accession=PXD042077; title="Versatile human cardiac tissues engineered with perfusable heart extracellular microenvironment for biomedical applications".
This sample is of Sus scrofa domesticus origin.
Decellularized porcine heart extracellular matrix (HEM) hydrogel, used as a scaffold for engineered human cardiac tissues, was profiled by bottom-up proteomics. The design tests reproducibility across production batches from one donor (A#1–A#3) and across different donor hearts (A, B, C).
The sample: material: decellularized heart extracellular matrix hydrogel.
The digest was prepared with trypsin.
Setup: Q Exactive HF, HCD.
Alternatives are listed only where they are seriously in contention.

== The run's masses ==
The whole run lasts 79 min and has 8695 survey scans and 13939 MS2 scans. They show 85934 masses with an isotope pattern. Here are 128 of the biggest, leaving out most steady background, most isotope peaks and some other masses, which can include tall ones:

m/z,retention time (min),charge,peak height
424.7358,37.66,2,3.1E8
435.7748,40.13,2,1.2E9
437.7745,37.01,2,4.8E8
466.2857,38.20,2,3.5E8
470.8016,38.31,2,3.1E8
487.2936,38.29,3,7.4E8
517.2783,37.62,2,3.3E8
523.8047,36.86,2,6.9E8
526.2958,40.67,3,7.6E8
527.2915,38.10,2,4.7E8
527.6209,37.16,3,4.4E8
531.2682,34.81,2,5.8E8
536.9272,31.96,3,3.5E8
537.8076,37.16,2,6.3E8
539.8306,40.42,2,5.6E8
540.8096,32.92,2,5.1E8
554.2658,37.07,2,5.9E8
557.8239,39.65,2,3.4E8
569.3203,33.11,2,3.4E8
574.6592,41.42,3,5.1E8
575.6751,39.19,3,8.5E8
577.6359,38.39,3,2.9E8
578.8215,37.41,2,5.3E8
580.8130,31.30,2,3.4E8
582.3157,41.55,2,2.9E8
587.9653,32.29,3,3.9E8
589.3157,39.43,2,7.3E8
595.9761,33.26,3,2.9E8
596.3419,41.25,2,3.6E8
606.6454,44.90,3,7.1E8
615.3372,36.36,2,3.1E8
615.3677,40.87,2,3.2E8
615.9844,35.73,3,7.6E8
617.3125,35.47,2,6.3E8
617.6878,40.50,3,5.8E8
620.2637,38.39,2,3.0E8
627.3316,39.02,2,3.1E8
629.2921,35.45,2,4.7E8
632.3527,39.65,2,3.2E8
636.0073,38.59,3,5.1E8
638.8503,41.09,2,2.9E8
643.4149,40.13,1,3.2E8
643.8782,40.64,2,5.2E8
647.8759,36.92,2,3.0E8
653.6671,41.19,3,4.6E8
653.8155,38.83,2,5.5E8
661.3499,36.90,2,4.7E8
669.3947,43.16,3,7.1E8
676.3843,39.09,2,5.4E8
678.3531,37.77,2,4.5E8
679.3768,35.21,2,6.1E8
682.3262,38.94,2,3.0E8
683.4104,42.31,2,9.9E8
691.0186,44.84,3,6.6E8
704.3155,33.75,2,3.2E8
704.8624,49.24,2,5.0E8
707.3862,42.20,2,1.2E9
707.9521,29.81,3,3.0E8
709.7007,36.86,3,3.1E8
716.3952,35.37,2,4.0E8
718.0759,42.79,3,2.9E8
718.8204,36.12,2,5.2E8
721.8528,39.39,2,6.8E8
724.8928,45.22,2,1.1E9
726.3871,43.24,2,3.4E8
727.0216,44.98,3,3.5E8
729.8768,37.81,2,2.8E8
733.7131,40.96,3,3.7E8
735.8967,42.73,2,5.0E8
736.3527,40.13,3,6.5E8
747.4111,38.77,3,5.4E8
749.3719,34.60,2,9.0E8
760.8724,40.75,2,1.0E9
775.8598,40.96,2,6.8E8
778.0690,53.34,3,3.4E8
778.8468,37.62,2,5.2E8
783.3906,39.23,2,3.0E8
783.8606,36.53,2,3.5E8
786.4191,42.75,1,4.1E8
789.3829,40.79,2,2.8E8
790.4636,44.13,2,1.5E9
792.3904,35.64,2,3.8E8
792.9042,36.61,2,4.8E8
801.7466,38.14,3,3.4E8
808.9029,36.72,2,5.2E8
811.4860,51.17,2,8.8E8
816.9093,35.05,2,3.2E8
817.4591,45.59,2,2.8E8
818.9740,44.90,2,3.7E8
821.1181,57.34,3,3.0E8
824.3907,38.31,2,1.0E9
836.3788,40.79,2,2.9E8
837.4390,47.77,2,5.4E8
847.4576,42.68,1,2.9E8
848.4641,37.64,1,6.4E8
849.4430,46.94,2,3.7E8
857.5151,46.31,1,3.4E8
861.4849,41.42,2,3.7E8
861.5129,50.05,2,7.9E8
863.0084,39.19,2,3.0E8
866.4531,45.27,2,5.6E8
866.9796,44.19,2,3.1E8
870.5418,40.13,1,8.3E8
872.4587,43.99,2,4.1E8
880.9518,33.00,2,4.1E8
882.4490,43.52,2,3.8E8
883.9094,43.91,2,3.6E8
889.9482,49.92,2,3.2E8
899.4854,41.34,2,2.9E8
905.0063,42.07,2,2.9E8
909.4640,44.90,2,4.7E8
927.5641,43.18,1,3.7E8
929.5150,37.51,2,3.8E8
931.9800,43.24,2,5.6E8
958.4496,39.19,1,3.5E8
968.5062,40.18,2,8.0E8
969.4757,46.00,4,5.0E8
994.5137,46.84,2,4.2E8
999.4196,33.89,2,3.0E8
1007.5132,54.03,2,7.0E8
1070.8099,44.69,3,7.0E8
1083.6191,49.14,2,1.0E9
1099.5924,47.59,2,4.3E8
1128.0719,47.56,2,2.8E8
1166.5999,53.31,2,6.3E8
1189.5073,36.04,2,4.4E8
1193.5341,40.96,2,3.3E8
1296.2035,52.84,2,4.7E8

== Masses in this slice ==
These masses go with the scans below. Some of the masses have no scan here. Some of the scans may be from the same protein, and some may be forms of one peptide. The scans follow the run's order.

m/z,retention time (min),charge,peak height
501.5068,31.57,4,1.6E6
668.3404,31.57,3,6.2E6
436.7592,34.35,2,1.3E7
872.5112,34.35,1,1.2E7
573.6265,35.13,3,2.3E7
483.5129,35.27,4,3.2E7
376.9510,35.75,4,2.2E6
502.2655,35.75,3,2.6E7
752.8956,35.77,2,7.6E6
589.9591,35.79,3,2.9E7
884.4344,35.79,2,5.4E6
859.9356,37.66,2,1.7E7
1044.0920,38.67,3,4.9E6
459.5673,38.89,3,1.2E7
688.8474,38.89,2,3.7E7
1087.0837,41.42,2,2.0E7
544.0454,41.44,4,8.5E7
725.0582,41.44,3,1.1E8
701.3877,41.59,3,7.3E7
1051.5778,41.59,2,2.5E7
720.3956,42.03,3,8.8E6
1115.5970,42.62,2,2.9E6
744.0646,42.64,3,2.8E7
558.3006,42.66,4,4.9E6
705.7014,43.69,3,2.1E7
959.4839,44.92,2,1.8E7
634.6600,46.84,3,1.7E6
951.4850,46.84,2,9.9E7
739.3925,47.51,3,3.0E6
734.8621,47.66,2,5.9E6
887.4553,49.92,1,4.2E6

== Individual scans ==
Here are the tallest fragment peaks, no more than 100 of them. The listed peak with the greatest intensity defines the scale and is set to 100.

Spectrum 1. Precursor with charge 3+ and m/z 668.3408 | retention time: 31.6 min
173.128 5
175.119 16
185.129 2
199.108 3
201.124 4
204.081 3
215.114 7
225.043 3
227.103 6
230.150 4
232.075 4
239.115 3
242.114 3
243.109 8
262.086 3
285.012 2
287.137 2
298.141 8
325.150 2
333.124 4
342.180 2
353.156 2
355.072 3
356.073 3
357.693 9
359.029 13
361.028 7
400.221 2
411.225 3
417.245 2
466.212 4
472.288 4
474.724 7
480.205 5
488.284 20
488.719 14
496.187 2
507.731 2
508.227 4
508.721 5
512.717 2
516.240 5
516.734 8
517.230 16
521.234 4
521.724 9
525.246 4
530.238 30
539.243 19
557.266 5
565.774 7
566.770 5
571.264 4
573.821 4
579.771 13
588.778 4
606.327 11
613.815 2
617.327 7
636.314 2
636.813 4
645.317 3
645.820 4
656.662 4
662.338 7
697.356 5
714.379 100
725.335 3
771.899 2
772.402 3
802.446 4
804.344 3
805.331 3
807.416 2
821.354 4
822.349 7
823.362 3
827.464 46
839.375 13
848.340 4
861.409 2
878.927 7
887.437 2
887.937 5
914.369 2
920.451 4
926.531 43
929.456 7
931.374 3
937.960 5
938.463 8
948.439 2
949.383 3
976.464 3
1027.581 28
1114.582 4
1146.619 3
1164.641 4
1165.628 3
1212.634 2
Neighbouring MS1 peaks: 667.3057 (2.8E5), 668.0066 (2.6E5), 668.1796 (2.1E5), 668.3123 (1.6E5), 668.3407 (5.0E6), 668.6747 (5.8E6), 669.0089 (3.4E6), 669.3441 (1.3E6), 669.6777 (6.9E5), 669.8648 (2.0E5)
Proposed sequence: KTC(+57.02)AYTNHTVLPEALER [99%]
Assigned peaks: 714.379 [y6]; 827.464 [y7]; 926.531 [y8]; 530.238 [b9-H2O++]; 1027.581 [y9]; 488.284 [y4]; 539.243 [b9++]; 175.119 [y1]; 488.719 [b8++]; 839.375 [b7]; 579.771 [b10-H2O++]; 357.693 [y6++]; 938.463 [y16++ 13C]; 298.141 [internal PEA]; 617.327 [y5]; 822.349 [b7-NH3]; 662.338 [prec-H2O+++]; 878.927 [y15-NH3++]; 227.103 [internal PE]; 937.960 [y16++]; 480.205 [b8-NH3++]; 887.937 [y15++ 13C]; 697.356 [y6-NH3]; 173.128 [internal TV-CO]; 1164.641 [y10]; 636.813 [b11-NH3++]; 230.150 [b2]; 588.778 [b10++]; 573.821 [y10-H2O++]; 333.124 [internal TC(+57.02)A]; 201.124 [internal TV]; 645.820 [b11++ 13C]; 232.075 [internal C(+57.02)A]; 821.354 [b7-H2O]; 262.086 [internal TC(+57.02)]; 725.335 [b6]; 1146.619 [y10-H2O]; 239.115 [internal HT]; 411.225 [internal LPEA]; 772.402 [y13++ 13C]; 204.081 [internal C(+57.02)A-CO]; 645.317 [b11++]; 199.108 [internal PE-CO]; 636.314 [b11-H2O++]; 417.245 [y3]; 887.437 [y15++]; 807.416 [y14++]; 353.156 [internal TNH]; 185.129 [internal AL]; 400.221 [y3-NH3]; 771.899 [y13++]; 287.137 [y2-NH3]; 496.187 [internal TC(+57.02)AY]

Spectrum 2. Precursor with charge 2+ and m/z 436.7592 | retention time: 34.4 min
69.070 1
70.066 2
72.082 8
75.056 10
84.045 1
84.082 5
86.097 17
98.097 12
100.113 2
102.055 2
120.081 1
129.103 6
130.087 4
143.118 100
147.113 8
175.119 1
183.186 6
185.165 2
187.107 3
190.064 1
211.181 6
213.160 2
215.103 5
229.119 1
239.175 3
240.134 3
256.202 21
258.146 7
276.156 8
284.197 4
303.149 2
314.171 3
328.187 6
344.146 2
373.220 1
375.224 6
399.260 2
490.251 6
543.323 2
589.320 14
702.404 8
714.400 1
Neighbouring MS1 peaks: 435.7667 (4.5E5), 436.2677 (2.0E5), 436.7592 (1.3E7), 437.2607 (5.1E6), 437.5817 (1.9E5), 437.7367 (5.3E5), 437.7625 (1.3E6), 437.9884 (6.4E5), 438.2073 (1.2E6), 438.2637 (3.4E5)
Proposed sequence: (+57.02)-ILVDVEK [90%]
Assigned peaks: 143.118 [a1]; 256.202 [a2]; 86.097 [Imm-L/I]; 589.320 [y5]; 147.113 [y1]; 72.082 [Imm-V]; 702.404 [y6]; 276.156 [y2]; 258.146 [y2-H2O]; 375.224 [y3]; 328.187 [internal LVD]; 129.103 [y1-H2O]; 490.251 [y4]; 84.082 [Imm-K-NH3]; 215.103 [internal VD]; 130.087 [y1-NH3]; 284.197 [b2]; 314.171 [internal VDV]; 187.107 [internal VD-CO]; 102.055 [Imm-E]; 185.165 [internal LV-CO]; 344.146 [internal DVE]; 213.160 [internal LV]; 229.119 [internal VE]; 84.045 [Imm-E-H2O]

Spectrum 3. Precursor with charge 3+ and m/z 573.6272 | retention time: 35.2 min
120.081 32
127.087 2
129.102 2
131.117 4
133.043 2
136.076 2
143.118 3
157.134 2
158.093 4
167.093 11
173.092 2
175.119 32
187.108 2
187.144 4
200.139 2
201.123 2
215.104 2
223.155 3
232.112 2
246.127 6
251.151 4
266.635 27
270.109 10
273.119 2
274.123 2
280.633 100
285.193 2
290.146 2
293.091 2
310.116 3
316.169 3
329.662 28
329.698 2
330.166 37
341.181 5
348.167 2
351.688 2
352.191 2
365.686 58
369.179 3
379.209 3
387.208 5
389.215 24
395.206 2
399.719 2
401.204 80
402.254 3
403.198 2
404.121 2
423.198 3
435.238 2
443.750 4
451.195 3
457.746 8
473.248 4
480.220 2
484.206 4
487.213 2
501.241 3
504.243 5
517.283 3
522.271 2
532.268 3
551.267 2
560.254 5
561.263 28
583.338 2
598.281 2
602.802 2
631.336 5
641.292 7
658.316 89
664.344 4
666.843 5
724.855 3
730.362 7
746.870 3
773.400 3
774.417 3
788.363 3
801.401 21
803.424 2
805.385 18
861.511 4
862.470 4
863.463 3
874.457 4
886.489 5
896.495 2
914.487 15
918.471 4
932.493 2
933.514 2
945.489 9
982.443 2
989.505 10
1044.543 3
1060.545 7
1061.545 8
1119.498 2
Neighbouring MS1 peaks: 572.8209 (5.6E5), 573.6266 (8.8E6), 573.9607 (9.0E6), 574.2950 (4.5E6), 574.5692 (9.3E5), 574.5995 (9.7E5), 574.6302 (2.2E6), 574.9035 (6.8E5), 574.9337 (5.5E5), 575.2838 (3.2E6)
Proposed sequence: HLDH(+57.02)VAALFPGDVDR [60%]; alternatively (+57.02)-HLDHVAALFPGDVDR [5%]; alternatively HLD(+57.02)HVAALFPGDVDR [5%]; alternatively something else [30%]
The peaks do not settle the modification site.
Assigned peaks, taking the likeliest candidate: 280.633 [b4++]; 658.316 [y6]; 401.204 [b7++]; 365.686 [b6++]; 330.166 [b5++]; 120.081 [Imm-F]; 175.119 [y1]; 329.662 [y6++]; 561.263 [y5]; 389.215 [y3]; 801.401 [b7]; 805.385 [y7]; 914.487 [b8]; 270.109 [internal PGD]; 989.505 [y9]; 457.746 [b8++]; 1061.545 [b9]; 1060.545 [y10]; 730.362 [b6]; 641.292 [y6-NH3]; 886.489 [a8]; 504.243 [y4]; 560.254 [b4]; 158.093 [y1-NH3]; 251.151 [b2]; 484.206 [internal PGDVD]; 918.471 [y8]; 788.363 [y7-NH3]; 223.155 [a2]; 369.179 [internal PGDV]; 310.116 [internal DH(+57.02)]; 423.198 [internal LDH(+57.02)]; 403.198 [y7++]; 290.146 [y2]; 522.271 [b9-H2O++]; 348.167 [b3-H2O]; 487.213 [y4-NH3]; 480.220 [internal DH(+57.02)VA]; 273.119 [y2-NH3]; 187.108 [internal DV-CO]; 215.104 [internal DV]

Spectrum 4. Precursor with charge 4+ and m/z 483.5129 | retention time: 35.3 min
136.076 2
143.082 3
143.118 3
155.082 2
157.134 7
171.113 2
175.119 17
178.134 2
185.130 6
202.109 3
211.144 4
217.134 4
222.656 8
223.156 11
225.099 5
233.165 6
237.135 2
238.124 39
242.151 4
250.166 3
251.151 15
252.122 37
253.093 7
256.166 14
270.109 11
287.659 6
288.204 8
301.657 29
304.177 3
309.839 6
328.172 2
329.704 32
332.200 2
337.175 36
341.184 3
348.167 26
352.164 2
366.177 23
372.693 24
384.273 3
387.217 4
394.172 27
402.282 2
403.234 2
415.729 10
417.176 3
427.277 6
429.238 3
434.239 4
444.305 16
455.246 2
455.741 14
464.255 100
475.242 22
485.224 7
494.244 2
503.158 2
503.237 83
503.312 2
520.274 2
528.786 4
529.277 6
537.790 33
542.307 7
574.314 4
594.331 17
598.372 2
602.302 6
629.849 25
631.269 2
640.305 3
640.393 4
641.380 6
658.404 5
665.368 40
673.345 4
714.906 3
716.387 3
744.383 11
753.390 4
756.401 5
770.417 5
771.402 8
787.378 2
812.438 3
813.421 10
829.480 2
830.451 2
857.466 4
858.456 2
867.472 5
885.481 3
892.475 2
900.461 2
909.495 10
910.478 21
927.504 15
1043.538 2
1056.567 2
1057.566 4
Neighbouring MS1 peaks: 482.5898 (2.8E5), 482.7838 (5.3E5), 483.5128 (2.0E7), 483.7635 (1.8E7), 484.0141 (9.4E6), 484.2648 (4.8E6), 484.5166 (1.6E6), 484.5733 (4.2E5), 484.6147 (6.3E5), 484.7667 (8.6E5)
Proposed sequence: HLDHVAALFPGDVDRLR [99%]
Assigned peaks: 464.255 [y8++]; 503.237 [b4]; 665.368 [y12++]; 252.122 [b4++]; 337.175 [b6++]; 537.790 [y9++]; 329.704 [y5++]; 301.657 [b5++]; 348.167 [b3-H2O]; 629.849 [y11++]; 372.693 [b7++]; 366.177 [b3]; 475.242 [a4]; 910.478 [y8-NH3]; 594.331 [y10++]; 175.119 [y1]; 444.305 [y3]; 927.504 [y8]; 251.151 [b2]; 256.166 [internal AAL]; 455.741 [y8-NH3++]; 270.109 [internal PGD]; 744.383 [b7]; 223.156 [a2]; 813.421 [y7-NH3]; 909.495 [y8-H2O]; 415.729 [y7++]; 222.656 [y3++]; 288.204 [y2]; 157.134 [internal AL-CO]; 542.307 [y4-NH3]; 485.224 [b4-H2O]; 253.093 [internal DH]; 529.277 [y9-NH3++]; 602.302 [b5]; 185.130 [internal AL]; 641.380 [y5-NH3]; 309.839 [y8+++]; 427.277 [y3-NH3]; 756.401 [y6-NH3]; 225.099 [internal DH-CO]; 658.404 [y5]; 528.786 [y9-H2O++]; 673.345 [b6]; 857.466 [b8]; 640.393 [y5-H2O]; 242.151 [internal VAA]; 574.314 [a5]; 387.217 [y6++]; 143.082 [internal AA]; 812.438 [y7-H2O]; 429.238 [b8++]; 714.906 [y13++]; 716.387 [a7]; 640.305 [internal PGDVDR]; 417.176 [internal FPGD]; 143.118 [internal VA-CO]; 830.451 [y7]; 171.113 [internal VA]; 155.082 [internal PG]; 455.246 [y8-H2O++]; 352.164 [internal DHV]; 237.135 [internal HV]; 403.234 [internal AALF]; 1056.567 [y9-H2O]; 328.172 [b6-H2O++]; 332.200 [internal ALF]

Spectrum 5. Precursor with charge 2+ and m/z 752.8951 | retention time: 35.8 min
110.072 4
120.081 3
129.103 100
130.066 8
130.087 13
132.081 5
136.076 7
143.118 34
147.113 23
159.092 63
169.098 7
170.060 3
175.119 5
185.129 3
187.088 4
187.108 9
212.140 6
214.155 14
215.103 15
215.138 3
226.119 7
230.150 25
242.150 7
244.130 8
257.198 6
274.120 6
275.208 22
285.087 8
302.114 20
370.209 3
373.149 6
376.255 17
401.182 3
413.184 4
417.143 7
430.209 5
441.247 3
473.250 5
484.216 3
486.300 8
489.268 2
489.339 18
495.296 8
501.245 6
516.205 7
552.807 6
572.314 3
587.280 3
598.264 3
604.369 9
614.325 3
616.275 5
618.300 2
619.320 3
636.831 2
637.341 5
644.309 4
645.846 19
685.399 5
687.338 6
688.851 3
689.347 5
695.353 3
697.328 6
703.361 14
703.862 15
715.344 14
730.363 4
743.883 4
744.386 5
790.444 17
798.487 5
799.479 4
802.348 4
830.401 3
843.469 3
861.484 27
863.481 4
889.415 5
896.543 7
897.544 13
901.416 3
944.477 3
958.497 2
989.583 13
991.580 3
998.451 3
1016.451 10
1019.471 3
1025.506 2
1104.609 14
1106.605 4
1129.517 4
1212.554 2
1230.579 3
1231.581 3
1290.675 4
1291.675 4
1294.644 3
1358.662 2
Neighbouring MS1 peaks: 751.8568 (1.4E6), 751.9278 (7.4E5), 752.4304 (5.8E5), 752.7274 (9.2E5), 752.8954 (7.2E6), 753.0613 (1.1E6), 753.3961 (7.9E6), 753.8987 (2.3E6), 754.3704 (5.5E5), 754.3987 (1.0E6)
Proposed sequence: VDWDKAWDITKK [99%]
Assigned peaks: 129.103 [y1-H2O]; 159.092 [Imm-W]; 861.484 [y7]; 230.150 [internal TK]; 147.113 [y1]; 275.208 [y2]; 302.114 [internal DW]; 645.846 [y10++]; 489.339 [y4]; 376.255 [y3]; 790.444 [y6]; 703.862 [y11++ 13C]; 215.103 [b2]; 715.344 [b6]; 703.361 [y11++]; 1104.609 [y9]; 989.583 [y8]; 130.087 [y1-NH3]; 1016.451 [b8]; 604.369 [y5]; 187.108 [a2]; 244.130 [internal DK]; 495.296 [y8++]; 516.205 [b4]; 417.143 [internal DWD]; 373.149 [internal AWD]; 501.245 [internal WDKA]; 257.198 [y2-H2O]; 697.328 [b6-H2O]; 274.120 [internal DW-CO]; 212.140 [internal TK-H2O]; 552.807 [y9++]; 637.341 [y10-NH3++]; 744.386 [prec-NH3++]; 430.209 [internal WDK]; 1291.675 [y10 13C]; 1290.675 [y10]; 1129.517 [b9]; 644.309 [b5]; 743.883 [prec-H2O++]; 401.182 [b3]; 901.416 [b7]; 843.469 [y7-H2O]; 998.451 [b8-H2O]; 1231.581 [b10 13C]; 1230.579 [b10]; 215.138 [internal IT]; 1212.554 [b10-H2O]; 1358.662 [b11]; 636.831 [y10-H2O++]

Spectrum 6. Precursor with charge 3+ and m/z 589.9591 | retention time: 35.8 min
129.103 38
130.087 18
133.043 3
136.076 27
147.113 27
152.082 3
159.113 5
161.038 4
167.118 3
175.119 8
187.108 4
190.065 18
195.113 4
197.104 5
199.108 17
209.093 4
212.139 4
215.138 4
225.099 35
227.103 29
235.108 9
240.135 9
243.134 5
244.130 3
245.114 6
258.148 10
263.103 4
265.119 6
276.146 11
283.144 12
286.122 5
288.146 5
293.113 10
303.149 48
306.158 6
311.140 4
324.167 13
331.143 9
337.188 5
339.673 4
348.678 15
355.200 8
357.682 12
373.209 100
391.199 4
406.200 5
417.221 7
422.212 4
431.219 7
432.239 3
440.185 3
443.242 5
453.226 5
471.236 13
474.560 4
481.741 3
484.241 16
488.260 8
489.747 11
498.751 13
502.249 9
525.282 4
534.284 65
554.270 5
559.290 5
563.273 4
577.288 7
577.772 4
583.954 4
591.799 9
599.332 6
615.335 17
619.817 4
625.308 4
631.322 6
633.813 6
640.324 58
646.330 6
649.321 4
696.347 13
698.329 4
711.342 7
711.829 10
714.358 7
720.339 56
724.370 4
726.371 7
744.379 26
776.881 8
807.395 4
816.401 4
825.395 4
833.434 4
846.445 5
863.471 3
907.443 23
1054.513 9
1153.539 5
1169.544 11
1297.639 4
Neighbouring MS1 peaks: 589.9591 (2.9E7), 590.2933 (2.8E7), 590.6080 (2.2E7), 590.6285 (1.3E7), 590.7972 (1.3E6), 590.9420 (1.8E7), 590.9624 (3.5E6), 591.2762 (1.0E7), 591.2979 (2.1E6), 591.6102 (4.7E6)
Proposed sequence: HSVFKDFYELEPEK [99%]
Assigned peaks: 373.209 [y3]; 129.103 [y1-H2O]; 225.099 [b2]; 227.103 [internal EP]; 147.113 [y1]; 136.076 [Imm-Y]; 744.379 [y6]; 907.443 [y7]; 130.087 [y1-NH3]; 615.335 [y5]; 199.108 [internal EP-CO]; 484.241 [y4-H2O]; 348.678 [b6-H2O++]; 696.347 [b6-H2O]; 324.167 [b3]; 471.236 [b4]; 283.144 [internal FY-CO]; 357.682 [b6++]; 1169.544 [y9]; 258.148 [y2-H2O]; 293.113 [internal YE]; 502.249 [y4]; 1054.513 [y8]; 235.108 [internal DF-CO]; 355.200 [y3-H2O]; 714.358 [b6]; 431.219 [b7++]; 726.371 [y6-H2O]; 599.332 [b5]; 633.813 [b10++]; 306.158 [b3-H2O]; 265.119 [internal YE-CO]; 243.134 [internal EL]; 443.242 [a4]; 453.226 [b4-H2O]; 197.104 [a2]; 1153.539 [b9]; 406.200 [internal YEL]; 209.093 [internal EP-H2O]; 807.395 [y13-NH3++]; 583.954 [prec-H2O+++]; 187.108 [y3++]; 649.321 [y10++]; 391.199 [internal FKD]; 263.103 [internal DF]; 215.138 [internal EL-CO]; 698.329 [b11++]; 311.140 [internal FY]; 422.212 [b7-H2O++]; 1297.639 [y10]; 440.185 [internal FYE]; 244.130 [internal KD]

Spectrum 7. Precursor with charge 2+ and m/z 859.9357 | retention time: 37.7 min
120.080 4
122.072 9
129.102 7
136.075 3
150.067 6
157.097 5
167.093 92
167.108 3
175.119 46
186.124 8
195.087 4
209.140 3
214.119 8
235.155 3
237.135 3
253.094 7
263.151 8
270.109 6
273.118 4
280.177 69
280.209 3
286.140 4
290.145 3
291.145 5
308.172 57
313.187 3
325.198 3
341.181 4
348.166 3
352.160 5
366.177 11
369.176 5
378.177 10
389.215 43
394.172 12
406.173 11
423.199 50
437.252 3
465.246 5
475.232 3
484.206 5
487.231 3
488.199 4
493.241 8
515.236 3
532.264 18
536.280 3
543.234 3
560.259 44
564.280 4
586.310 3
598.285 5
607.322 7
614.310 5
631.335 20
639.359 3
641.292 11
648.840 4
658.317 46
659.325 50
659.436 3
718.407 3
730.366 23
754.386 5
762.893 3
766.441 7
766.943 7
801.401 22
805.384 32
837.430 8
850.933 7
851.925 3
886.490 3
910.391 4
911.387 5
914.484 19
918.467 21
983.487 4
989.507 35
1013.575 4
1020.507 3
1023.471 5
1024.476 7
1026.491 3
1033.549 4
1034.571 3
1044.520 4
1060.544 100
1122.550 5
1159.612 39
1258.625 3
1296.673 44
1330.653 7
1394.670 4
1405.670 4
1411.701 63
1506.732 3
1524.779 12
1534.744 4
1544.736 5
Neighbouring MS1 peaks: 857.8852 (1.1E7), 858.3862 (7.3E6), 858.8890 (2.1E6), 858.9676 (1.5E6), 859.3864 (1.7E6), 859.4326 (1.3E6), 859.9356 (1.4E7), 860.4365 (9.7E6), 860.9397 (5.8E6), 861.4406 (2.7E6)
Proposed sequence: (+57.02)-HLDHVAALFPGDVDR [75%]; alternatively H(+57.02)LDHVAALFPGDVDR [15%]
The peaks do not settle the modification site.
Assigned peaks, taking the likeliest candidate: 1060.544 [y10]; 167.093 [a1]; 280.177 [a2]; 1411.701 [y13]; 308.172 [b2]; 423.199 [b3]; 659.325 [b5]; 658.317 [y6]; 175.119 [y1]; 560.259 [b4]; 1296.673 [y12]; 389.215 [y3]; 1159.612 [y11]; 989.507 [y9]; 805.384 [y7]; 730.366 [b6]; 801.401 [b7]; 918.467 [y8]; 631.335 [a5]; 914.484 [b8]; 532.264 [a4]; 1524.779 [y14]; 641.292 [y6-NH3]; 366.177 [internal LDH]; 850.933 [prec-H2O++]; 1330.653 [b12]; 253.094 [internal DH]; 270.109 [internal PGD]; 352.160 [internal DHV]; 484.206 [internal PGDVD]; 754.386 [y14-NH3++]; 465.246 [internal LDHV]; 369.176 [internal PGDV]; 120.080 [Imm-F]; 1394.670 [y13-NH3]; 195.087 [b1]; 648.840 [y12++]; 273.118 [y2-NH3]; 886.490 [a8]; 209.140 [internal HV-CO]; 762.893 [y14++]; 237.135 [internal HV]; 290.145 [y2]

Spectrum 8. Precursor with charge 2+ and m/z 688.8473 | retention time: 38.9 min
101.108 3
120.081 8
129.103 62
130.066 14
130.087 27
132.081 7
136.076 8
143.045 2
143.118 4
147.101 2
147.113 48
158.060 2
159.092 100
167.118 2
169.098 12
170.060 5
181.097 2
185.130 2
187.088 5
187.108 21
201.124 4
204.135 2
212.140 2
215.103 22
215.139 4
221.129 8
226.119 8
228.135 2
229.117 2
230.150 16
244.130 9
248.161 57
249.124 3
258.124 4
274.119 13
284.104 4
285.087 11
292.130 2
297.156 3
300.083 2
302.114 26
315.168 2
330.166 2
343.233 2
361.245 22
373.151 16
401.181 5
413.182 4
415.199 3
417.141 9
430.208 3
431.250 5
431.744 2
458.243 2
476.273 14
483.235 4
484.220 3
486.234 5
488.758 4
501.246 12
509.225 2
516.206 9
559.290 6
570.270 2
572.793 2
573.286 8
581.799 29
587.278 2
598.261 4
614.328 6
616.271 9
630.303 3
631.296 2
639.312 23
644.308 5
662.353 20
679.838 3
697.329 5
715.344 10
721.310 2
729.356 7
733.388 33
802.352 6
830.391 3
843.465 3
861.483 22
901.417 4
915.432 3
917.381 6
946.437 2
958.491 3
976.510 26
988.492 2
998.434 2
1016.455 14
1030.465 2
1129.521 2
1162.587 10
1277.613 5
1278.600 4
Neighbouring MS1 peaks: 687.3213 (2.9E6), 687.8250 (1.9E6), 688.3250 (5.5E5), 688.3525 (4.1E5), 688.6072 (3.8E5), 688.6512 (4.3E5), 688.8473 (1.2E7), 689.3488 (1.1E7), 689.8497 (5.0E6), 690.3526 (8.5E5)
Relative to scan 5, this peptide measures about 128.10 Da lighter. Recurring here: scan 5's b3, b4, b5, b6, b7, b8, b9 and y1. Moved by the same mass: scan 5's y3 to 248.161 (y2 here), y4 to 361.245 (y3 here), y5 to 476.273 (y4 here), y6 to 662.353 (y5 here), y7 to 733.388 (y6 here).
Proposed sequence: VDWDKAWDITK [99%]
Assigned peaks: 159.092 [Imm-W]; 129.103 [y1-H2O]; 248.161 [y2]; 147.113 [y1]; 733.388 [y6]; 581.799 [y9++]; 130.087 [y1-NH3]; 976.510 [y8]; 302.114 [internal DW]; 639.312 [y10++]; 861.483 [y7]; 361.245 [y3]; 215.103 [b2]; 187.108 [a2]; 662.353 [y5]; 230.150 [y2-H2O]; 373.151 [internal AWD]; 476.273 [y4]; 1016.455 [b8]; 274.119 [internal DW-CO]; 501.246 [internal WDKA]; 715.344 [b6]; 1162.587 [y9]; 244.130 [internal DK]; 417.141 [internal DWD]; 516.206 [b4]; 573.286 [y9-NH3++]; 431.250 [y7++]; 1277.613 [y10]; 697.329 [b6-H2O]; 644.308 [b5]; 401.181 [b3]; 486.234 [internal AWDI]; 488.758 [y8++]; 201.124 [internal DI-CO]; 215.139 [internal IT]; 258.124 [internal AW]; 901.417 [b7]; 430.208 [internal WDK]; 679.838 [prec-H2O++]; 843.465 [y7-H2O]; 101.108 [Imm-K]; 630.303 [y10-H2O++]; 415.199 [internal WDI]; 958.491 [y8-H2O]; 315.168 [internal DKA]; 330.166 [internal DIT]; 998.434 [b8-H2O]; 1129.521 [b9]; 343.233 [y3-H2O]; 572.793 [y9-H2O++]; 229.117 [internal DI]

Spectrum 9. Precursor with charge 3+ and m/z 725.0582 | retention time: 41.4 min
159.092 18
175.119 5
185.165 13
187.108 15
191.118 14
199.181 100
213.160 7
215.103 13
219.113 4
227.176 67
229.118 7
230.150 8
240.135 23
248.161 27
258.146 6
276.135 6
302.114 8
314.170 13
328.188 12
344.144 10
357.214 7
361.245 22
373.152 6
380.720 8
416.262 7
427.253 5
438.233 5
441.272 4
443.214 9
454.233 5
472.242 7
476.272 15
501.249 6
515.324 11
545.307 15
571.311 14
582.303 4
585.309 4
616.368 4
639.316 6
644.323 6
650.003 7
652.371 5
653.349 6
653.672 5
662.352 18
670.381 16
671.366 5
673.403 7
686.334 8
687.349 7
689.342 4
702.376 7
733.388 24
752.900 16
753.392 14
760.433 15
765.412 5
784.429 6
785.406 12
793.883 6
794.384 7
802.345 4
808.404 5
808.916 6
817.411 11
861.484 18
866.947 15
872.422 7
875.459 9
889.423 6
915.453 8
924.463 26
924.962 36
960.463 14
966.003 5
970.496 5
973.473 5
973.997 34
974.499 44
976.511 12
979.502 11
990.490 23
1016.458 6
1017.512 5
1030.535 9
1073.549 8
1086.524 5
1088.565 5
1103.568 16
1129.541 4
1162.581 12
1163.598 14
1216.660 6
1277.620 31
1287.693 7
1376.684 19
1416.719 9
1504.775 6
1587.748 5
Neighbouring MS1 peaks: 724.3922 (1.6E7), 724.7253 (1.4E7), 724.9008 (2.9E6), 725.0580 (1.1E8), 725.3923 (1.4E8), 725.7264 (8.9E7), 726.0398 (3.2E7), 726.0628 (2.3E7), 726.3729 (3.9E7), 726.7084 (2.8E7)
Relative to scan 8, this peptide measures about 796.47 Da heavier. The peaks in common include that scan's y4, y5, y6, y7, y8, y9, y10 and y10++.
Proposed sequence: ILVDVEKVDWDKAWDITK [99%]
Assigned peaks: 199.181 [a2]; 227.176 [b2]; 974.499 [y16++ 13C]; 924.962 [y15++ 13C]; 973.997 [y16++]; 1277.620 [y10]; 248.161 [y2]; 924.463 [y15++]; 733.388 [y6]; 240.135 [internal EK-H2O]; 361.245 [y3]; 1376.684 [y11]; 662.352 [y5]; 159.092 [Imm-W]; 861.484 [y7]; 752.900 [y12++]; 476.272 [y4]; 187.108 [internal VD-CO]; 866.947 [y14++]; 185.165 [internal LV-CO]; 215.103 [internal VD]; 314.170 [internal VDV]; 328.188 [internal LVD]; 976.511 [y8]; 1162.581 [y9]; 817.411 [y13++]; 344.144 [internal DVE]; 1030.535 [y17++]; 443.214 [internal VDVE]; 915.453 [y15-H2O++]; 230.150 [y2-H2O]; 302.114 [internal DW]; 357.214 [internal VEK]; 229.118 [internal VE]; 213.160 [internal LV]; 472.242 [internal DVEK]; 1504.775 [y12]; 501.249 [internal WDKA]; 639.316 [y10++]; 258.146 [internal EK]; 373.152 [internal AWD]; 427.253 [internal LVDV]; 808.404 [y13-H2O++]; 441.272 [b4]

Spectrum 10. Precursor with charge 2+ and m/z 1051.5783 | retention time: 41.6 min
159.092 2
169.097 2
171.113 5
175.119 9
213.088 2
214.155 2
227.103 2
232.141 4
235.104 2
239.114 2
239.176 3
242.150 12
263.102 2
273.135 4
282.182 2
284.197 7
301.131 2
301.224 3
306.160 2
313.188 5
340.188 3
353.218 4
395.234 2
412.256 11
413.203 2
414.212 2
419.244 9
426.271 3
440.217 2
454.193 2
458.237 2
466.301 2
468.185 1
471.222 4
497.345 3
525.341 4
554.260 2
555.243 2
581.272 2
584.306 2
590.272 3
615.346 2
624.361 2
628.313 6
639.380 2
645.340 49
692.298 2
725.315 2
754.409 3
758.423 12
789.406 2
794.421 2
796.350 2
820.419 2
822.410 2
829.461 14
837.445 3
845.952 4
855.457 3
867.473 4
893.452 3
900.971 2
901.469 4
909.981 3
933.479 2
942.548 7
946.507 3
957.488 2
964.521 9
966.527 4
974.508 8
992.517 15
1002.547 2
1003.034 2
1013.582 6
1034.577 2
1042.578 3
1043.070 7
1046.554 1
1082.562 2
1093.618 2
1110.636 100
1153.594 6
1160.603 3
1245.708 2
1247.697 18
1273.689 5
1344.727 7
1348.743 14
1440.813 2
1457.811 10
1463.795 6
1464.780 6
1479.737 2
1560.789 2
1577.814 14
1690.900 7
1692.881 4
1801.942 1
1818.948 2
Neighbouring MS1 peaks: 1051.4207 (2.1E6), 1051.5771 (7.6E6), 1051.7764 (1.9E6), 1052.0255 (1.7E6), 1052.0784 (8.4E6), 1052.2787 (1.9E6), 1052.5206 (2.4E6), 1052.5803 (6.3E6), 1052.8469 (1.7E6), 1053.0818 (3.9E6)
Proposed sequence: VAIQLNDTHPALAIPELMR [99%]
Assigned peaks: 1110.636 [y10]; 645.340 [y5]; 1247.697 [y11]; 992.517 [b9]; 1348.743 [y12]; 1577.814 [y14]; 829.461 [y7]; 242.150 [internal IQ]; 758.423 [y6]; 412.256 [b4]; 1457.811 [b14]; 175.119 [y1]; 419.244 [y3]; 964.521 [b18++]; 974.508 [b9-H2O]; 1344.727 [b13]; 1690.900 [y15]; 284.197 [b3]; 1043.070 [prec-NH3++]; 942.548 [y8]; 628.313 [y5-NH3]; 1013.582 [y9]; 171.113 [b2]; 313.188 [internal AIQ]; 1273.689 [b12]; 966.527 [y17++]; 901.469 [y16-NH3++]; 525.341 [b5]; 845.952 [y15++]; 471.222 [internal QLND]; 353.218 [internal PALA]; 754.409 [b7]; 426.271 [internal AIQL]; 1160.603 [b11]; 837.445 [b8-H2O]; 909.981 [y16++]; 497.345 [a5]; 855.457 [b8]; 1042.578 [prec-H2O++]; 340.188 [internal IPE]; 615.346 [y11-H2O++]; 789.406 [y14++]; 1560.789 [y14-NH3]; 239.114 [internal TH]; 306.160 [y2]; 227.103 [internal PE]; 639.380 [b6]; 1818.948 [y16]; 466.301 [internal PALAI]; 1093.618 [y10-NH3]; 214.155 [internal IQ-CO]; 282.182 [internal PAL]; 900.971 [y16-H2O++]; 169.097 [internal PA]; 468.185 [internal NDTH]; 1801.942 [y16-NH3]

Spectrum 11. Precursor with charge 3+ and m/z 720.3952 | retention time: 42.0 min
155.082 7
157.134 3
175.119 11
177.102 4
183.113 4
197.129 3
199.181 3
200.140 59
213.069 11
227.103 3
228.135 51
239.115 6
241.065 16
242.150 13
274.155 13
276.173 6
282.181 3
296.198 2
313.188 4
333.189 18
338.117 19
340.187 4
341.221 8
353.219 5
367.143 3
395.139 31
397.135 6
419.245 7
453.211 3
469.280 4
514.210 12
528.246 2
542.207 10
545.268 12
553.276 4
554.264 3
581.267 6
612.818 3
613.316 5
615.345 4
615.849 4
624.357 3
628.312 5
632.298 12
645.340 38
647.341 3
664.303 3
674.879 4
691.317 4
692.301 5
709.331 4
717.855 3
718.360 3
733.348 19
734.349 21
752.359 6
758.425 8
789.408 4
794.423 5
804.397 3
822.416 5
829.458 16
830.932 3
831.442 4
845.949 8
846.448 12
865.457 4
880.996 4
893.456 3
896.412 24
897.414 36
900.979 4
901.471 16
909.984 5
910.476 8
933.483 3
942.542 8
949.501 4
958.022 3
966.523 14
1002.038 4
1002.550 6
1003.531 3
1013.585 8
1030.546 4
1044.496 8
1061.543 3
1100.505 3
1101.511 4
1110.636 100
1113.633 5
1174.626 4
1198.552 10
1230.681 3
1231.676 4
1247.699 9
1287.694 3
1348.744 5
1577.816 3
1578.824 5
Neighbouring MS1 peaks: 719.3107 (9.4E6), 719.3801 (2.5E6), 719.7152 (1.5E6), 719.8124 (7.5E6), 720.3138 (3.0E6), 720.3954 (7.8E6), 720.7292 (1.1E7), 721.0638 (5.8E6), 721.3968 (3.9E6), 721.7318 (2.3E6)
Against scan 10, this peptide measures about 57.02 Da heavier. Shared peaks include that scan's y10, y11, y12, y14, y14++, y15++, y16++ and y17++. Shifted by that mass: that scan's b2 to 228.135, b3 to 341.221, b4 to 469.280.
Proposed sequence: (+57.02)-VAIQLNDTHPALAIPELMR [70%]; alternatively something else [30%]
Assigned peaks: 1110.636 [y10]; 200.140 [a2]; 228.135 [b2]; 645.340 [y5]; 829.458 [y7]; 901.471 [y16-NH3++]; 966.523 [y17++]; 242.150 [internal IQ]; 846.448 [y15++ 13C]; 175.119 [y1]; 1247.699 [y11]; 1013.585 [y9]; 758.425 [y6]; 341.221 [b3]; 845.949 [y15++]; 942.542 [y8]; 419.245 [y3]; 239.115 [internal TH]; 628.312 [y5-NH3]; 353.219 [internal PALA]; 909.984 [y16++]; 1348.744 [y12]; 1578.824 [y14 13C]; 615.849 [y11-H2O++ 13C]; 900.979 [y16-H2O++]; 1002.038 [y18++]; 789.408 [y14++]; 313.188 [internal AIQ]; 469.280 [b4]; 615.345 [y11-H2O++]; 340.187 [internal IPE]; 1231.676 [y11-NH3 13C]; 674.879 [y12++]; 958.022 [y17-NH3++]; 282.181 [internal PAL]; 1577.816 [y14]; 624.357 [y11++]; 1230.681 [y11-NH3]; 227.103 [internal PE]

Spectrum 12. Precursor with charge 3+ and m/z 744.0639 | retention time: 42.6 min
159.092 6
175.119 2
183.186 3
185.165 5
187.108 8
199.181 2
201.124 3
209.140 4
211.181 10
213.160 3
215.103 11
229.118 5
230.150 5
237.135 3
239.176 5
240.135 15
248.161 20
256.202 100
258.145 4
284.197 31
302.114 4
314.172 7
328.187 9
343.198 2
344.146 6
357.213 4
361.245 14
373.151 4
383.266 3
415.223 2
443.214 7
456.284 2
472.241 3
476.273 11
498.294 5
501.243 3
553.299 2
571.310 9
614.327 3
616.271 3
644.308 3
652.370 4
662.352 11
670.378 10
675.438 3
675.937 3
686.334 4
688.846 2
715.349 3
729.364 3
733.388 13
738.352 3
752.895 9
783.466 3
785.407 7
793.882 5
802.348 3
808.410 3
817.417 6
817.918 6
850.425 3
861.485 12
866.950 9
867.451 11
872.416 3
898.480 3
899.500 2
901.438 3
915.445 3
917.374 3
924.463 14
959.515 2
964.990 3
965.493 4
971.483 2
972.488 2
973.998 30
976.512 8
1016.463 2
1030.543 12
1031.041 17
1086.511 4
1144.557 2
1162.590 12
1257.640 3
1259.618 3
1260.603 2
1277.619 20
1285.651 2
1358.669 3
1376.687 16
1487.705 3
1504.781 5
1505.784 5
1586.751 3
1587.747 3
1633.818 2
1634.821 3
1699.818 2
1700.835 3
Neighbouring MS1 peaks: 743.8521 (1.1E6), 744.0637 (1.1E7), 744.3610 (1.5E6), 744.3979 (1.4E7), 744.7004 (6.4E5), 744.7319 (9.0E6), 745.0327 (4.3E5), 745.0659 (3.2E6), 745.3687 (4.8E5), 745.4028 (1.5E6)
Relative to scan 9, the neutral mass is about 57.02 Da heavier. The peaks in common include that scan's y11, y12, y12++, y13++, y14++, y15++, y16++ and y17++. Moved by the same mass: scan 9's b2 to 284.197, b4 to 498.294.
Proposed sequence: (+57.02)-ILVDVEKVDWDKAWDITK [85%]; alternatively something else [15%]
Assigned peaks: 256.202 [a2]; 284.197 [b2]; 973.998 [y16++]; 248.161 [y2]; 1277.619 [y10]; 1031.041 [y17++ 13C]; 1376.687 [y11]; 240.135 [internal EK-H2O]; 924.463 [y15++]; 361.245 [y3]; 733.388 [y6]; 861.485 [y7]; 1030.543 [y17++]; 1162.590 [y9]; 662.352 [y5]; 215.103 [internal VD]; 867.451 [y14++ 13C]; 476.273 [y4]; 752.895 [y12++]; 866.950 [y14++]; 328.187 [internal LVD]; 187.108 [internal VD-CO]; 976.512 [y8]; 443.214 [internal VDVE]; 314.172 [internal VDV]; 817.918 [y13++ 13C]; 159.092 [Imm-W]; 344.146 [internal DVE]; 817.417 [y13++]; 230.150 [y2-H2O]; 1505.784 [y12 13C]; 498.294 [b4]; 1504.781 [y12]; 229.118 [internal VE]; 185.165 [internal LV-CO]; 258.145 [internal EK]; 965.493 [y16-NH3++]; 357.213 [internal VEK]; 302.114 [internal DW]; 373.151 [internal AWD]; 472.241 [internal DVEK]; 1634.821 [y13 13C]; 213.160 [internal LV]; 383.266 [b3]; 501.243 [internal WDKA]; 964.990 [y16-H2O++]; 808.410 [y13-H2O++]; 1259.618 [y10-H2O]; 201.124 [internal VE-CO]; 1358.669 [y11-H2O]; 343.198 [internal KVD]; 1260.603 [y10-NH3]; 1633.818 [y13]; 456.284 [internal VEKV]; 688.846 [y11++]

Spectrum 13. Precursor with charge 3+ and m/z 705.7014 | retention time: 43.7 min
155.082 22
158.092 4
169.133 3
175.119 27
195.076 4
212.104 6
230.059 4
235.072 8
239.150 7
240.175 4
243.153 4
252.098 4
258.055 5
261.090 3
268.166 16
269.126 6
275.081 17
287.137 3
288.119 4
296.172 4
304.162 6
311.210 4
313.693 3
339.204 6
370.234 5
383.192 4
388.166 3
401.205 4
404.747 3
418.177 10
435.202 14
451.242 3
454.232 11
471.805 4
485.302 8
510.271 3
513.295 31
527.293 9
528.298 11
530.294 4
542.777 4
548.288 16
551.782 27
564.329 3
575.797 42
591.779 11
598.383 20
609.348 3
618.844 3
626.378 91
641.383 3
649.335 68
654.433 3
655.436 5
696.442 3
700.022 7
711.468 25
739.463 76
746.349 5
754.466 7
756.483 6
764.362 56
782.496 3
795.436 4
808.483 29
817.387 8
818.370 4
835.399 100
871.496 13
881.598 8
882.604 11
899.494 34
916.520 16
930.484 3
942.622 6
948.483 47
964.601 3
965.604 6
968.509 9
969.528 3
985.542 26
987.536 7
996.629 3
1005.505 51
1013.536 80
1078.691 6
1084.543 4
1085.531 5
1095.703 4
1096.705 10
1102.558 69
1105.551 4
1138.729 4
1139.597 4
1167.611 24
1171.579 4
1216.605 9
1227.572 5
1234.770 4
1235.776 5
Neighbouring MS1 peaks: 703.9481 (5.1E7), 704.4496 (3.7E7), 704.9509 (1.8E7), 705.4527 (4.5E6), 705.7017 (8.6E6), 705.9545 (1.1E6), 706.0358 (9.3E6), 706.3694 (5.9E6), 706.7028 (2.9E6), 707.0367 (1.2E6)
Proposed sequence: (+57.02)-RWLLLC(+57.02)NPGLADTIMER [70%]; alternatively something else [30%]
Assigned peaks: 835.399 [y7]; 626.378 [b4]; 1013.536 [b7]; 739.463 [b5]; 1102.558 [y10]; 649.335 [y5]; 764.362 [y6]; 1005.505 [y9]; 948.483 [y8]; 575.797 [b9-NH3++]; 899.494 [b6]; 513.295 [b3]; 551.782 [y10++]; 175.119 [y1]; 985.542 [a7]; 711.468 [a5]; 1167.611 [b9]; 155.082 [internal PG]; 598.383 [a4]; 275.081 [internal C(+57.02)N]; 548.288 [y4]; 268.166 [internal PGL]; 435.202 [y3]; 871.496 [a6]; 454.232 [internal PGLAD]; 418.177 [y3-NH3]; 1216.605 [y11]; 817.387 [y7-H2O]; 485.302 [a3]; 700.022 [prec-NH3+++]; 269.126 [internal NPG]; 212.104 [internal NP]; 339.204 [internal PGLA]; 304.162 [y2]; 370.234 [b5++]; 746.349 [y6-H2O]; 1085.531 [y10-NH3]; 818.370 [y7-NH3]; 401.205 [internal LADT]; 1084.543 [y10-H2O]; 158.092 [y1-NH3]; 288.119 [internal ADT]; 542.777 [y10-H2O++]; 287.137 [y2-NH3]; 609.348 [b4-NH3]; 313.693 [b4++]; 388.166 [internal LC(+57.02)N]; 261.090 [internal ME]

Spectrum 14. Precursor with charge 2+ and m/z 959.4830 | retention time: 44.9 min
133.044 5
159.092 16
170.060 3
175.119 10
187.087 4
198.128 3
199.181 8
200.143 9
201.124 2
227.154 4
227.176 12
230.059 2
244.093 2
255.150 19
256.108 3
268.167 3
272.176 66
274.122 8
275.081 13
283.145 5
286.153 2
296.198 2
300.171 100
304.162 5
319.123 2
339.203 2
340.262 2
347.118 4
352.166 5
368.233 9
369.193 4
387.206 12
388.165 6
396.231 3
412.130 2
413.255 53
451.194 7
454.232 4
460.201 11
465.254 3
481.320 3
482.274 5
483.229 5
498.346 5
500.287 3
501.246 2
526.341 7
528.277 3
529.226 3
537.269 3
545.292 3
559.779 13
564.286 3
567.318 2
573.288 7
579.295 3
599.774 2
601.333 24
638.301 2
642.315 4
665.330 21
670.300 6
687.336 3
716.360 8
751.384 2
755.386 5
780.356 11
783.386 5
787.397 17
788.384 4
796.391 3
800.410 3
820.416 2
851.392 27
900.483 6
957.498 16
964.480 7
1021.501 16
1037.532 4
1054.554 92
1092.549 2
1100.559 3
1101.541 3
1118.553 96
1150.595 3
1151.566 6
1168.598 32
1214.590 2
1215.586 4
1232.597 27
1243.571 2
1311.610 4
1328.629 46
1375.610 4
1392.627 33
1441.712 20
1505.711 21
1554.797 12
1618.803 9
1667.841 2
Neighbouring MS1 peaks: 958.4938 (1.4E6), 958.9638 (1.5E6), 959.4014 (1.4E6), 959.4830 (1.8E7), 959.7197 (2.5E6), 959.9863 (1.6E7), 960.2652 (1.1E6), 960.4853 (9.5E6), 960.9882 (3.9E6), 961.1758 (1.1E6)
Proposed sequence: WLLLC(+57.02)NPGLADTIM(+15.99)ER [99%]
Assigned peaks: 300.171 [b2]; 1118.553 [y10]; 1054.554 [y10-CH4SO]; 272.176 [a2]; 413.255 [b3]; 1328.629 [y12-CH4SO]; 1392.627 [y12]; 1168.598 [y11-CH4SO]; 1232.597 [y11]; 851.392 [y7]; 601.333 [y5-CH4SO]; 665.330 [y5]; 1505.711 [y13]; 1441.712 [y13-CH4SO]; 787.397 [y7-CH4SO]; 159.092 [Imm-W]; 1021.501 [y9]; 957.498 [y9-CH4SO]; 559.779 [y10++]; 275.081 [internal C(+57.02)N]; 1554.797 [y14-CH4SO]; 227.176 [internal LL]; 387.206 [internal LLC(+57.02)]; 780.356 [y6]; 175.119 [y1]; 1618.803 [y14]; 716.360 [y6-CH4SO]; 274.122 [internal LC(+57.02)]; 199.181 [internal LL-CO]; 964.480 [y8]; 451.194 [y3]; 526.341 [b4]; 388.165 [internal LC(+57.02)N]; 900.483 [y8-CH4SO]; 304.162 [y2]; 133.044 [Imm-C(cam)]; 783.386 [b6-NH3]; 498.346 [a4]; 454.232 [internal PGLAD]; 1375.610 [y12-NH3]; 500.287 [y4-CH4SO]; 800.410 [b6]; 564.286 [y4]; 268.167 [internal PGL]; 286.153 [y2-H2O]; 340.262 [internal LLL]; 1214.590 [y11-H2O]; 339.203 [internal PGLA]

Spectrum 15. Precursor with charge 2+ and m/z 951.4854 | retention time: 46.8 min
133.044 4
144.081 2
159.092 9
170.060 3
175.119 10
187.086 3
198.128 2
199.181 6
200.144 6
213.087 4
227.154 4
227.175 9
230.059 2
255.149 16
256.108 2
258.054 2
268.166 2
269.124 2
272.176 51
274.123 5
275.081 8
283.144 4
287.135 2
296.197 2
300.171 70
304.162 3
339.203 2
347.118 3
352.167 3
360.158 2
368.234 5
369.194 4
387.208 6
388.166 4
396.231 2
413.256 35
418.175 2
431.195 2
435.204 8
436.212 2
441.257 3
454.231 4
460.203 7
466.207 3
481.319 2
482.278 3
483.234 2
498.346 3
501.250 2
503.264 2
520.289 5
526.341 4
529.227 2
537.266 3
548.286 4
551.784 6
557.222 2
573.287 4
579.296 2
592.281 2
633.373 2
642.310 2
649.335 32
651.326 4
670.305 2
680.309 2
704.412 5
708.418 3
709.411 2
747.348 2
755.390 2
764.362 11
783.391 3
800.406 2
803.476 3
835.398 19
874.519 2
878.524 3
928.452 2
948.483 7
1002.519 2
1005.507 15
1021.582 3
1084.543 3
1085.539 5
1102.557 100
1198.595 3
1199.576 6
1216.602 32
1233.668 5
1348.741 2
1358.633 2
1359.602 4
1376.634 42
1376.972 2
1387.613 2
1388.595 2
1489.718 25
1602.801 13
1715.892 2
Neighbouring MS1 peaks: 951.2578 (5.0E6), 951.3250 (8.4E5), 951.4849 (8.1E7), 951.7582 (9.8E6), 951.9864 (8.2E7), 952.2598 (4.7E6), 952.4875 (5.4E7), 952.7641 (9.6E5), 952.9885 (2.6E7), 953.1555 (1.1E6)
Relative to scan 14, this peptide measures about 16.00 Da lighter. Recurring here: scan 14's b2, b3, b4, y1 and y2. Moved by the same mass: scan 14's y3 to 435.204, y4 to 548.286, y5 to 649.335, y6 to 764.362, y7 to 835.398.
Proposed sequence: WLLLC(+57.02)NPGLADTIMER [99%]
Assigned peaks: 1102.557 [y10]; 300.171 [b2]; 272.176 [a2]; 1376.634 [y12]; 413.256 [b3]; 649.335 [y5]; 1216.602 [y11]; 1489.718 [y13]; 835.398 [y7]; 1005.507 [y9]; 1602.801 [y14]; 764.362 [y6]; 175.119 [y1]; 159.092 [Imm-W]; 227.175 [internal LL]; 435.204 [y3]; 275.081 [internal C(+57.02)N]; 948.483 [y8]; 199.181 [internal LL-CO]; 551.784 [y10++]; 1199.576 [y11-NH3]; 387.208 [internal LLC(+57.02)]; 274.123 [internal LC(+57.02)]; 1085.539 [y10-NH3]; 526.341 [b4]; 548.286 [y4]; 133.044 [Imm-C(cam)]; 1359.602 [y12-NH3]; 454.231 [internal PGLAD]; 388.166 [internal LC(+57.02)N]; 1084.543 [y10-H2O]; 783.391 [b6-NH3]; 304.162 [y2]; 1198.595 [y11-H2O]; 498.346 [a4]; 268.166 [internal PGL]; 418.175 [y3-NH3]; 680.309 [y12-NH3++]; 269.124 [internal NPG]; 501.250 [internal LLC(+57.02)N]; 339.203 [internal PGLA]; 1358.633 [y12-H2O]; 1715.892 [y15]; 287.135 [y2-NH3]

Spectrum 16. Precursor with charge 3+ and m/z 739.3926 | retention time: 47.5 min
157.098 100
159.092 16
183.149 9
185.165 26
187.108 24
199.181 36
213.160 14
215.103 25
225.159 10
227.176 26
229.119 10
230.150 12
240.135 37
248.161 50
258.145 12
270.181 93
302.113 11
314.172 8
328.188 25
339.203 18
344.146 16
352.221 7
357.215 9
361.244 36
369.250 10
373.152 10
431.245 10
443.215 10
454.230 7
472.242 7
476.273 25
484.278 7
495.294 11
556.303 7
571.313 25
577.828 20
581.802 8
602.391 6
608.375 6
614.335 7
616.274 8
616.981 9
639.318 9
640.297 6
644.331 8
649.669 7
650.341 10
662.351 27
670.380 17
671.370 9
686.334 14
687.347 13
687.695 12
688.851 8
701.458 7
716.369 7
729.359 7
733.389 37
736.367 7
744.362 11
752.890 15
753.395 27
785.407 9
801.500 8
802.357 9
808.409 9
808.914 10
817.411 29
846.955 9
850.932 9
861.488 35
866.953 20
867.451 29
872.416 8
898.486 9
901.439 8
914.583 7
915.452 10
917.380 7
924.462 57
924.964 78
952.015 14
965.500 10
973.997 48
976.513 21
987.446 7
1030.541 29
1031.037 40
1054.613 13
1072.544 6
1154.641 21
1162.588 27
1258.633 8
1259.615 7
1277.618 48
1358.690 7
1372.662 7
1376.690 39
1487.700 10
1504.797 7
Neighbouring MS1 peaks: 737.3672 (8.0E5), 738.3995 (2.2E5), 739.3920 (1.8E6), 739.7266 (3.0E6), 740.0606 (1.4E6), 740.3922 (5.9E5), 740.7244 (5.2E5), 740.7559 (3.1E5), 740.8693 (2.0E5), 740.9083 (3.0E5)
Relative to scan 12, the neutral mass is about 14.01 Da lighter. The peaks in common include that scan's y11++, y12, y12++, y13++, y14++, y15++, y16++ and y17++. Moved by the same mass: that scan's b2 to 270.181, b3 to 369.250, b4 to 484.278.
Proposed sequence: (+43.01)-ILVDVEKVDWDKAWDITK [85%]; alternatively something else [15%]
Assigned peaks: 157.098 [b1]; 270.181 [b2]; 924.964 [y15++ 13C]; 924.462 [y15++]; 248.161 [y2]; 973.997 [y16++]; 1277.618 [y10]; 1031.037 [y17++ 13C]; 1376.690 [y11]; 733.389 [y6]; 240.135 [internal EK-H2O]; 361.244 [y3]; 861.488 [y7]; 867.451 [y14++ 13C]; 817.411 [y13++]; 1030.541 [y17++]; 1162.588 [y9]; 662.351 [y5]; 753.395 [y12++ 13C]; 185.165 [internal LV-CO]; 328.188 [internal LVD]; 476.273 [y4]; 215.103 [internal VD]; 187.108 [internal VD-CO]; 976.513 [y8]; 866.953 [y14++]; 339.203 [internal VEK-H2O]; 159.092 [Imm-W]; 344.146 [internal DVE]; 752.890 [y12++]; 213.160 [internal LV]; 258.145 [internal EK]; 230.150 [y2-H2O]; 302.113 [internal DW]; 915.452 [y15-H2O++]; 369.250 [b3]; 431.245 [y7++]; 373.152 [internal AWD]; 229.119 [internal VE]; 808.914 [y13-NH3++]; 443.215 [internal VDVE]; 357.215 [internal VEK]; 639.318 [y10++]; 808.409 [y13-H2O++]; 688.851 [y11++]; 314.172 [internal VDV]; 581.802 [y9++]; 472.242 [internal DVEK]; 1358.690 [y11-H2O]; 1259.615 [y10-H2O]; 484.278 [b4]; 716.369 [y6-NH3]; 1504.797 [y12]; 649.669 [y16+++]

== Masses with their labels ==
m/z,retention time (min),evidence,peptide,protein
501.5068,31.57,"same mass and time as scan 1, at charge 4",KTC(+57.02)AYTNHTVLPEALER,"Alpha-1,4 glucan phosphorylase (A0A4X1V5I1)"
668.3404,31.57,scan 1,KTC(+57.02)AYTNHTVLPEALER,"Alpha-1,4 glucan phosphorylase (A0A4X1V5I1)"
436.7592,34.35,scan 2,(+57.02)-ILVDVEK,"Alpha-1,4 glucan phosphorylase (A0A4X1V5I1)"
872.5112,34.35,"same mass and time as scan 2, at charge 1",(+57.02)-ILVDVEK,"Alpha-1,4 glucan phosphorylase (A0A4X1V5I1)"
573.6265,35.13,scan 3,HLDH(+57.02)VAALFPGDVDR (uncertain),"Alpha-1,4 glucan phosphorylase (A0A4X1V5I1), if the peptide is right"
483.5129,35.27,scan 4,HLDHVAALFPGDVDRLR,"Alpha-1,4 glucan phosphorylase (A0A4X1V5I1)"
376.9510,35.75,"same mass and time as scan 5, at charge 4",VDWDKAWDITKK,"Alpha-1,4 glucan phosphorylase (A0A4X1V5I1)"
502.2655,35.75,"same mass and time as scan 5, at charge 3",VDWDKAWDITKK,"Alpha-1,4 glucan phosphorylase (A0A4X1V5I1)"
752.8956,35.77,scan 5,VDWDKAWDITKK,"Alpha-1,4 glucan phosphorylase (A0A4X1V5I1)"
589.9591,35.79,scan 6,HSVFKDFYELEPEK,"Alpha-1,4 glucan phosphorylase (A0A4X1V5I1)"
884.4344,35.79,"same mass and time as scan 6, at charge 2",HSVFKDFYELEPEK,"Alpha-1,4 glucan phosphorylase (A0A4X1V5I1)"
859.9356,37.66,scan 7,(+57.02)-HLDHVAALFPGDVDR (site uncertain),"Alpha-1,4 glucan phosphorylase (A0A4X1V5I1)"
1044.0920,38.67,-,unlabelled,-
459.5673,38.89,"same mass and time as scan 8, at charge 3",VDWDKAWDITK,"Alpha-1,4 glucan phosphorylase (A0A4X1V5I1)"
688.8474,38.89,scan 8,VDWDKAWDITK,"Alpha-1,4 glucan phosphorylase (A0A4X1V5I1)"
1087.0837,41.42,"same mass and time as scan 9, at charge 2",ILVDVEKVDWDKAWDITK,"Alpha-1,4 glucan phosphorylase (A0A4X1V5I1)"
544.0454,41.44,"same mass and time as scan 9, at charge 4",ILVDVEKVDWDKAWDITK,"Alpha-1,4 glucan phosphorylase (A0A4X1V5I1)"
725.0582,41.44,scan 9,ILVDVEKVDWDKAWDITK,"Alpha-1,4 glucan phosphorylase (A0A4X1V5I1)"
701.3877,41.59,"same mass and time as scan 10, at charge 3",VAIQLNDTHPALAIPELMR,"Alpha-1,4 glucan phosphorylase (A0A4X1V5I1)"
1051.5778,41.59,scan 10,VAIQLNDTHPALAIPELMR,"Alpha-1,4 glucan phosphorylase (A0A4X1V5I1)"
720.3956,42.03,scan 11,(+57.02)-VAIQLNDTHPALAIPELMR (uncertain),"Alpha-1,4 glucan phosphorylase (A0A4X1V5I1), if the peptide is right"
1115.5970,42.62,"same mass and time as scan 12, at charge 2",(+57.02)-ILVDVEKVDWDKAWDITK,"Alpha-1,4 glucan phosphorylase (A0A4X1V5I1)"
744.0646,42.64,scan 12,(+57.02)-ILVDVEKVDWDKAWDITK,"Alpha-1,4 glucan phosphorylase (A0A4X1V5I1)"
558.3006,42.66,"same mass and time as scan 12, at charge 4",(+57.02)-ILVDVEKVDWDKAWDITK,"Alpha-1,4 glucan phosphorylase (A0A4X1V5I1)"
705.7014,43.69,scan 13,(+57.02)-RWLLLC(+57.02)NPGLADTIMER (uncertain),"Alpha-1,4 glucan phosphorylase (A0A4X1V5I1), if the peptide is right"
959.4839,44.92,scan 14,WLLLC(+57.02)NPGLADTIM(+15.99)ER,"Alpha-1,4 glucan phosphorylase (A0A4X1V5I1)"
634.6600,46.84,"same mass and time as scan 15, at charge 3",WLLLC(+57.02)NPGLADTIMER,"Alpha-1,4 glucan phosphorylase (A0A4X1V5I1)"
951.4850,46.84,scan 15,WLLLC(+57.02)NPGLADTIMER,"Alpha-1,4 glucan phosphorylase (A0A4X1V5I1)"
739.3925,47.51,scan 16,(+43.01)-ILVDVEKVDWDKAWDITK,"Alpha-1,4 glucan phosphorylase (A0A4X1V5I1)"
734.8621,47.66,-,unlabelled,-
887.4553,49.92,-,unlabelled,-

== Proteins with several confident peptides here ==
- Scans 1, 2, 4, 5, 6, 7, 8, 9, 10, 12, 14, 15 and 16: 10 peptides of Alpha-1,4 glucan phosphorylase (A0A4X1V5I1). These scans cover residues 334-387, 411-427, 466-479 and 492-507 of its 843 residues. Scans 3, 11 and 13 may belong here too.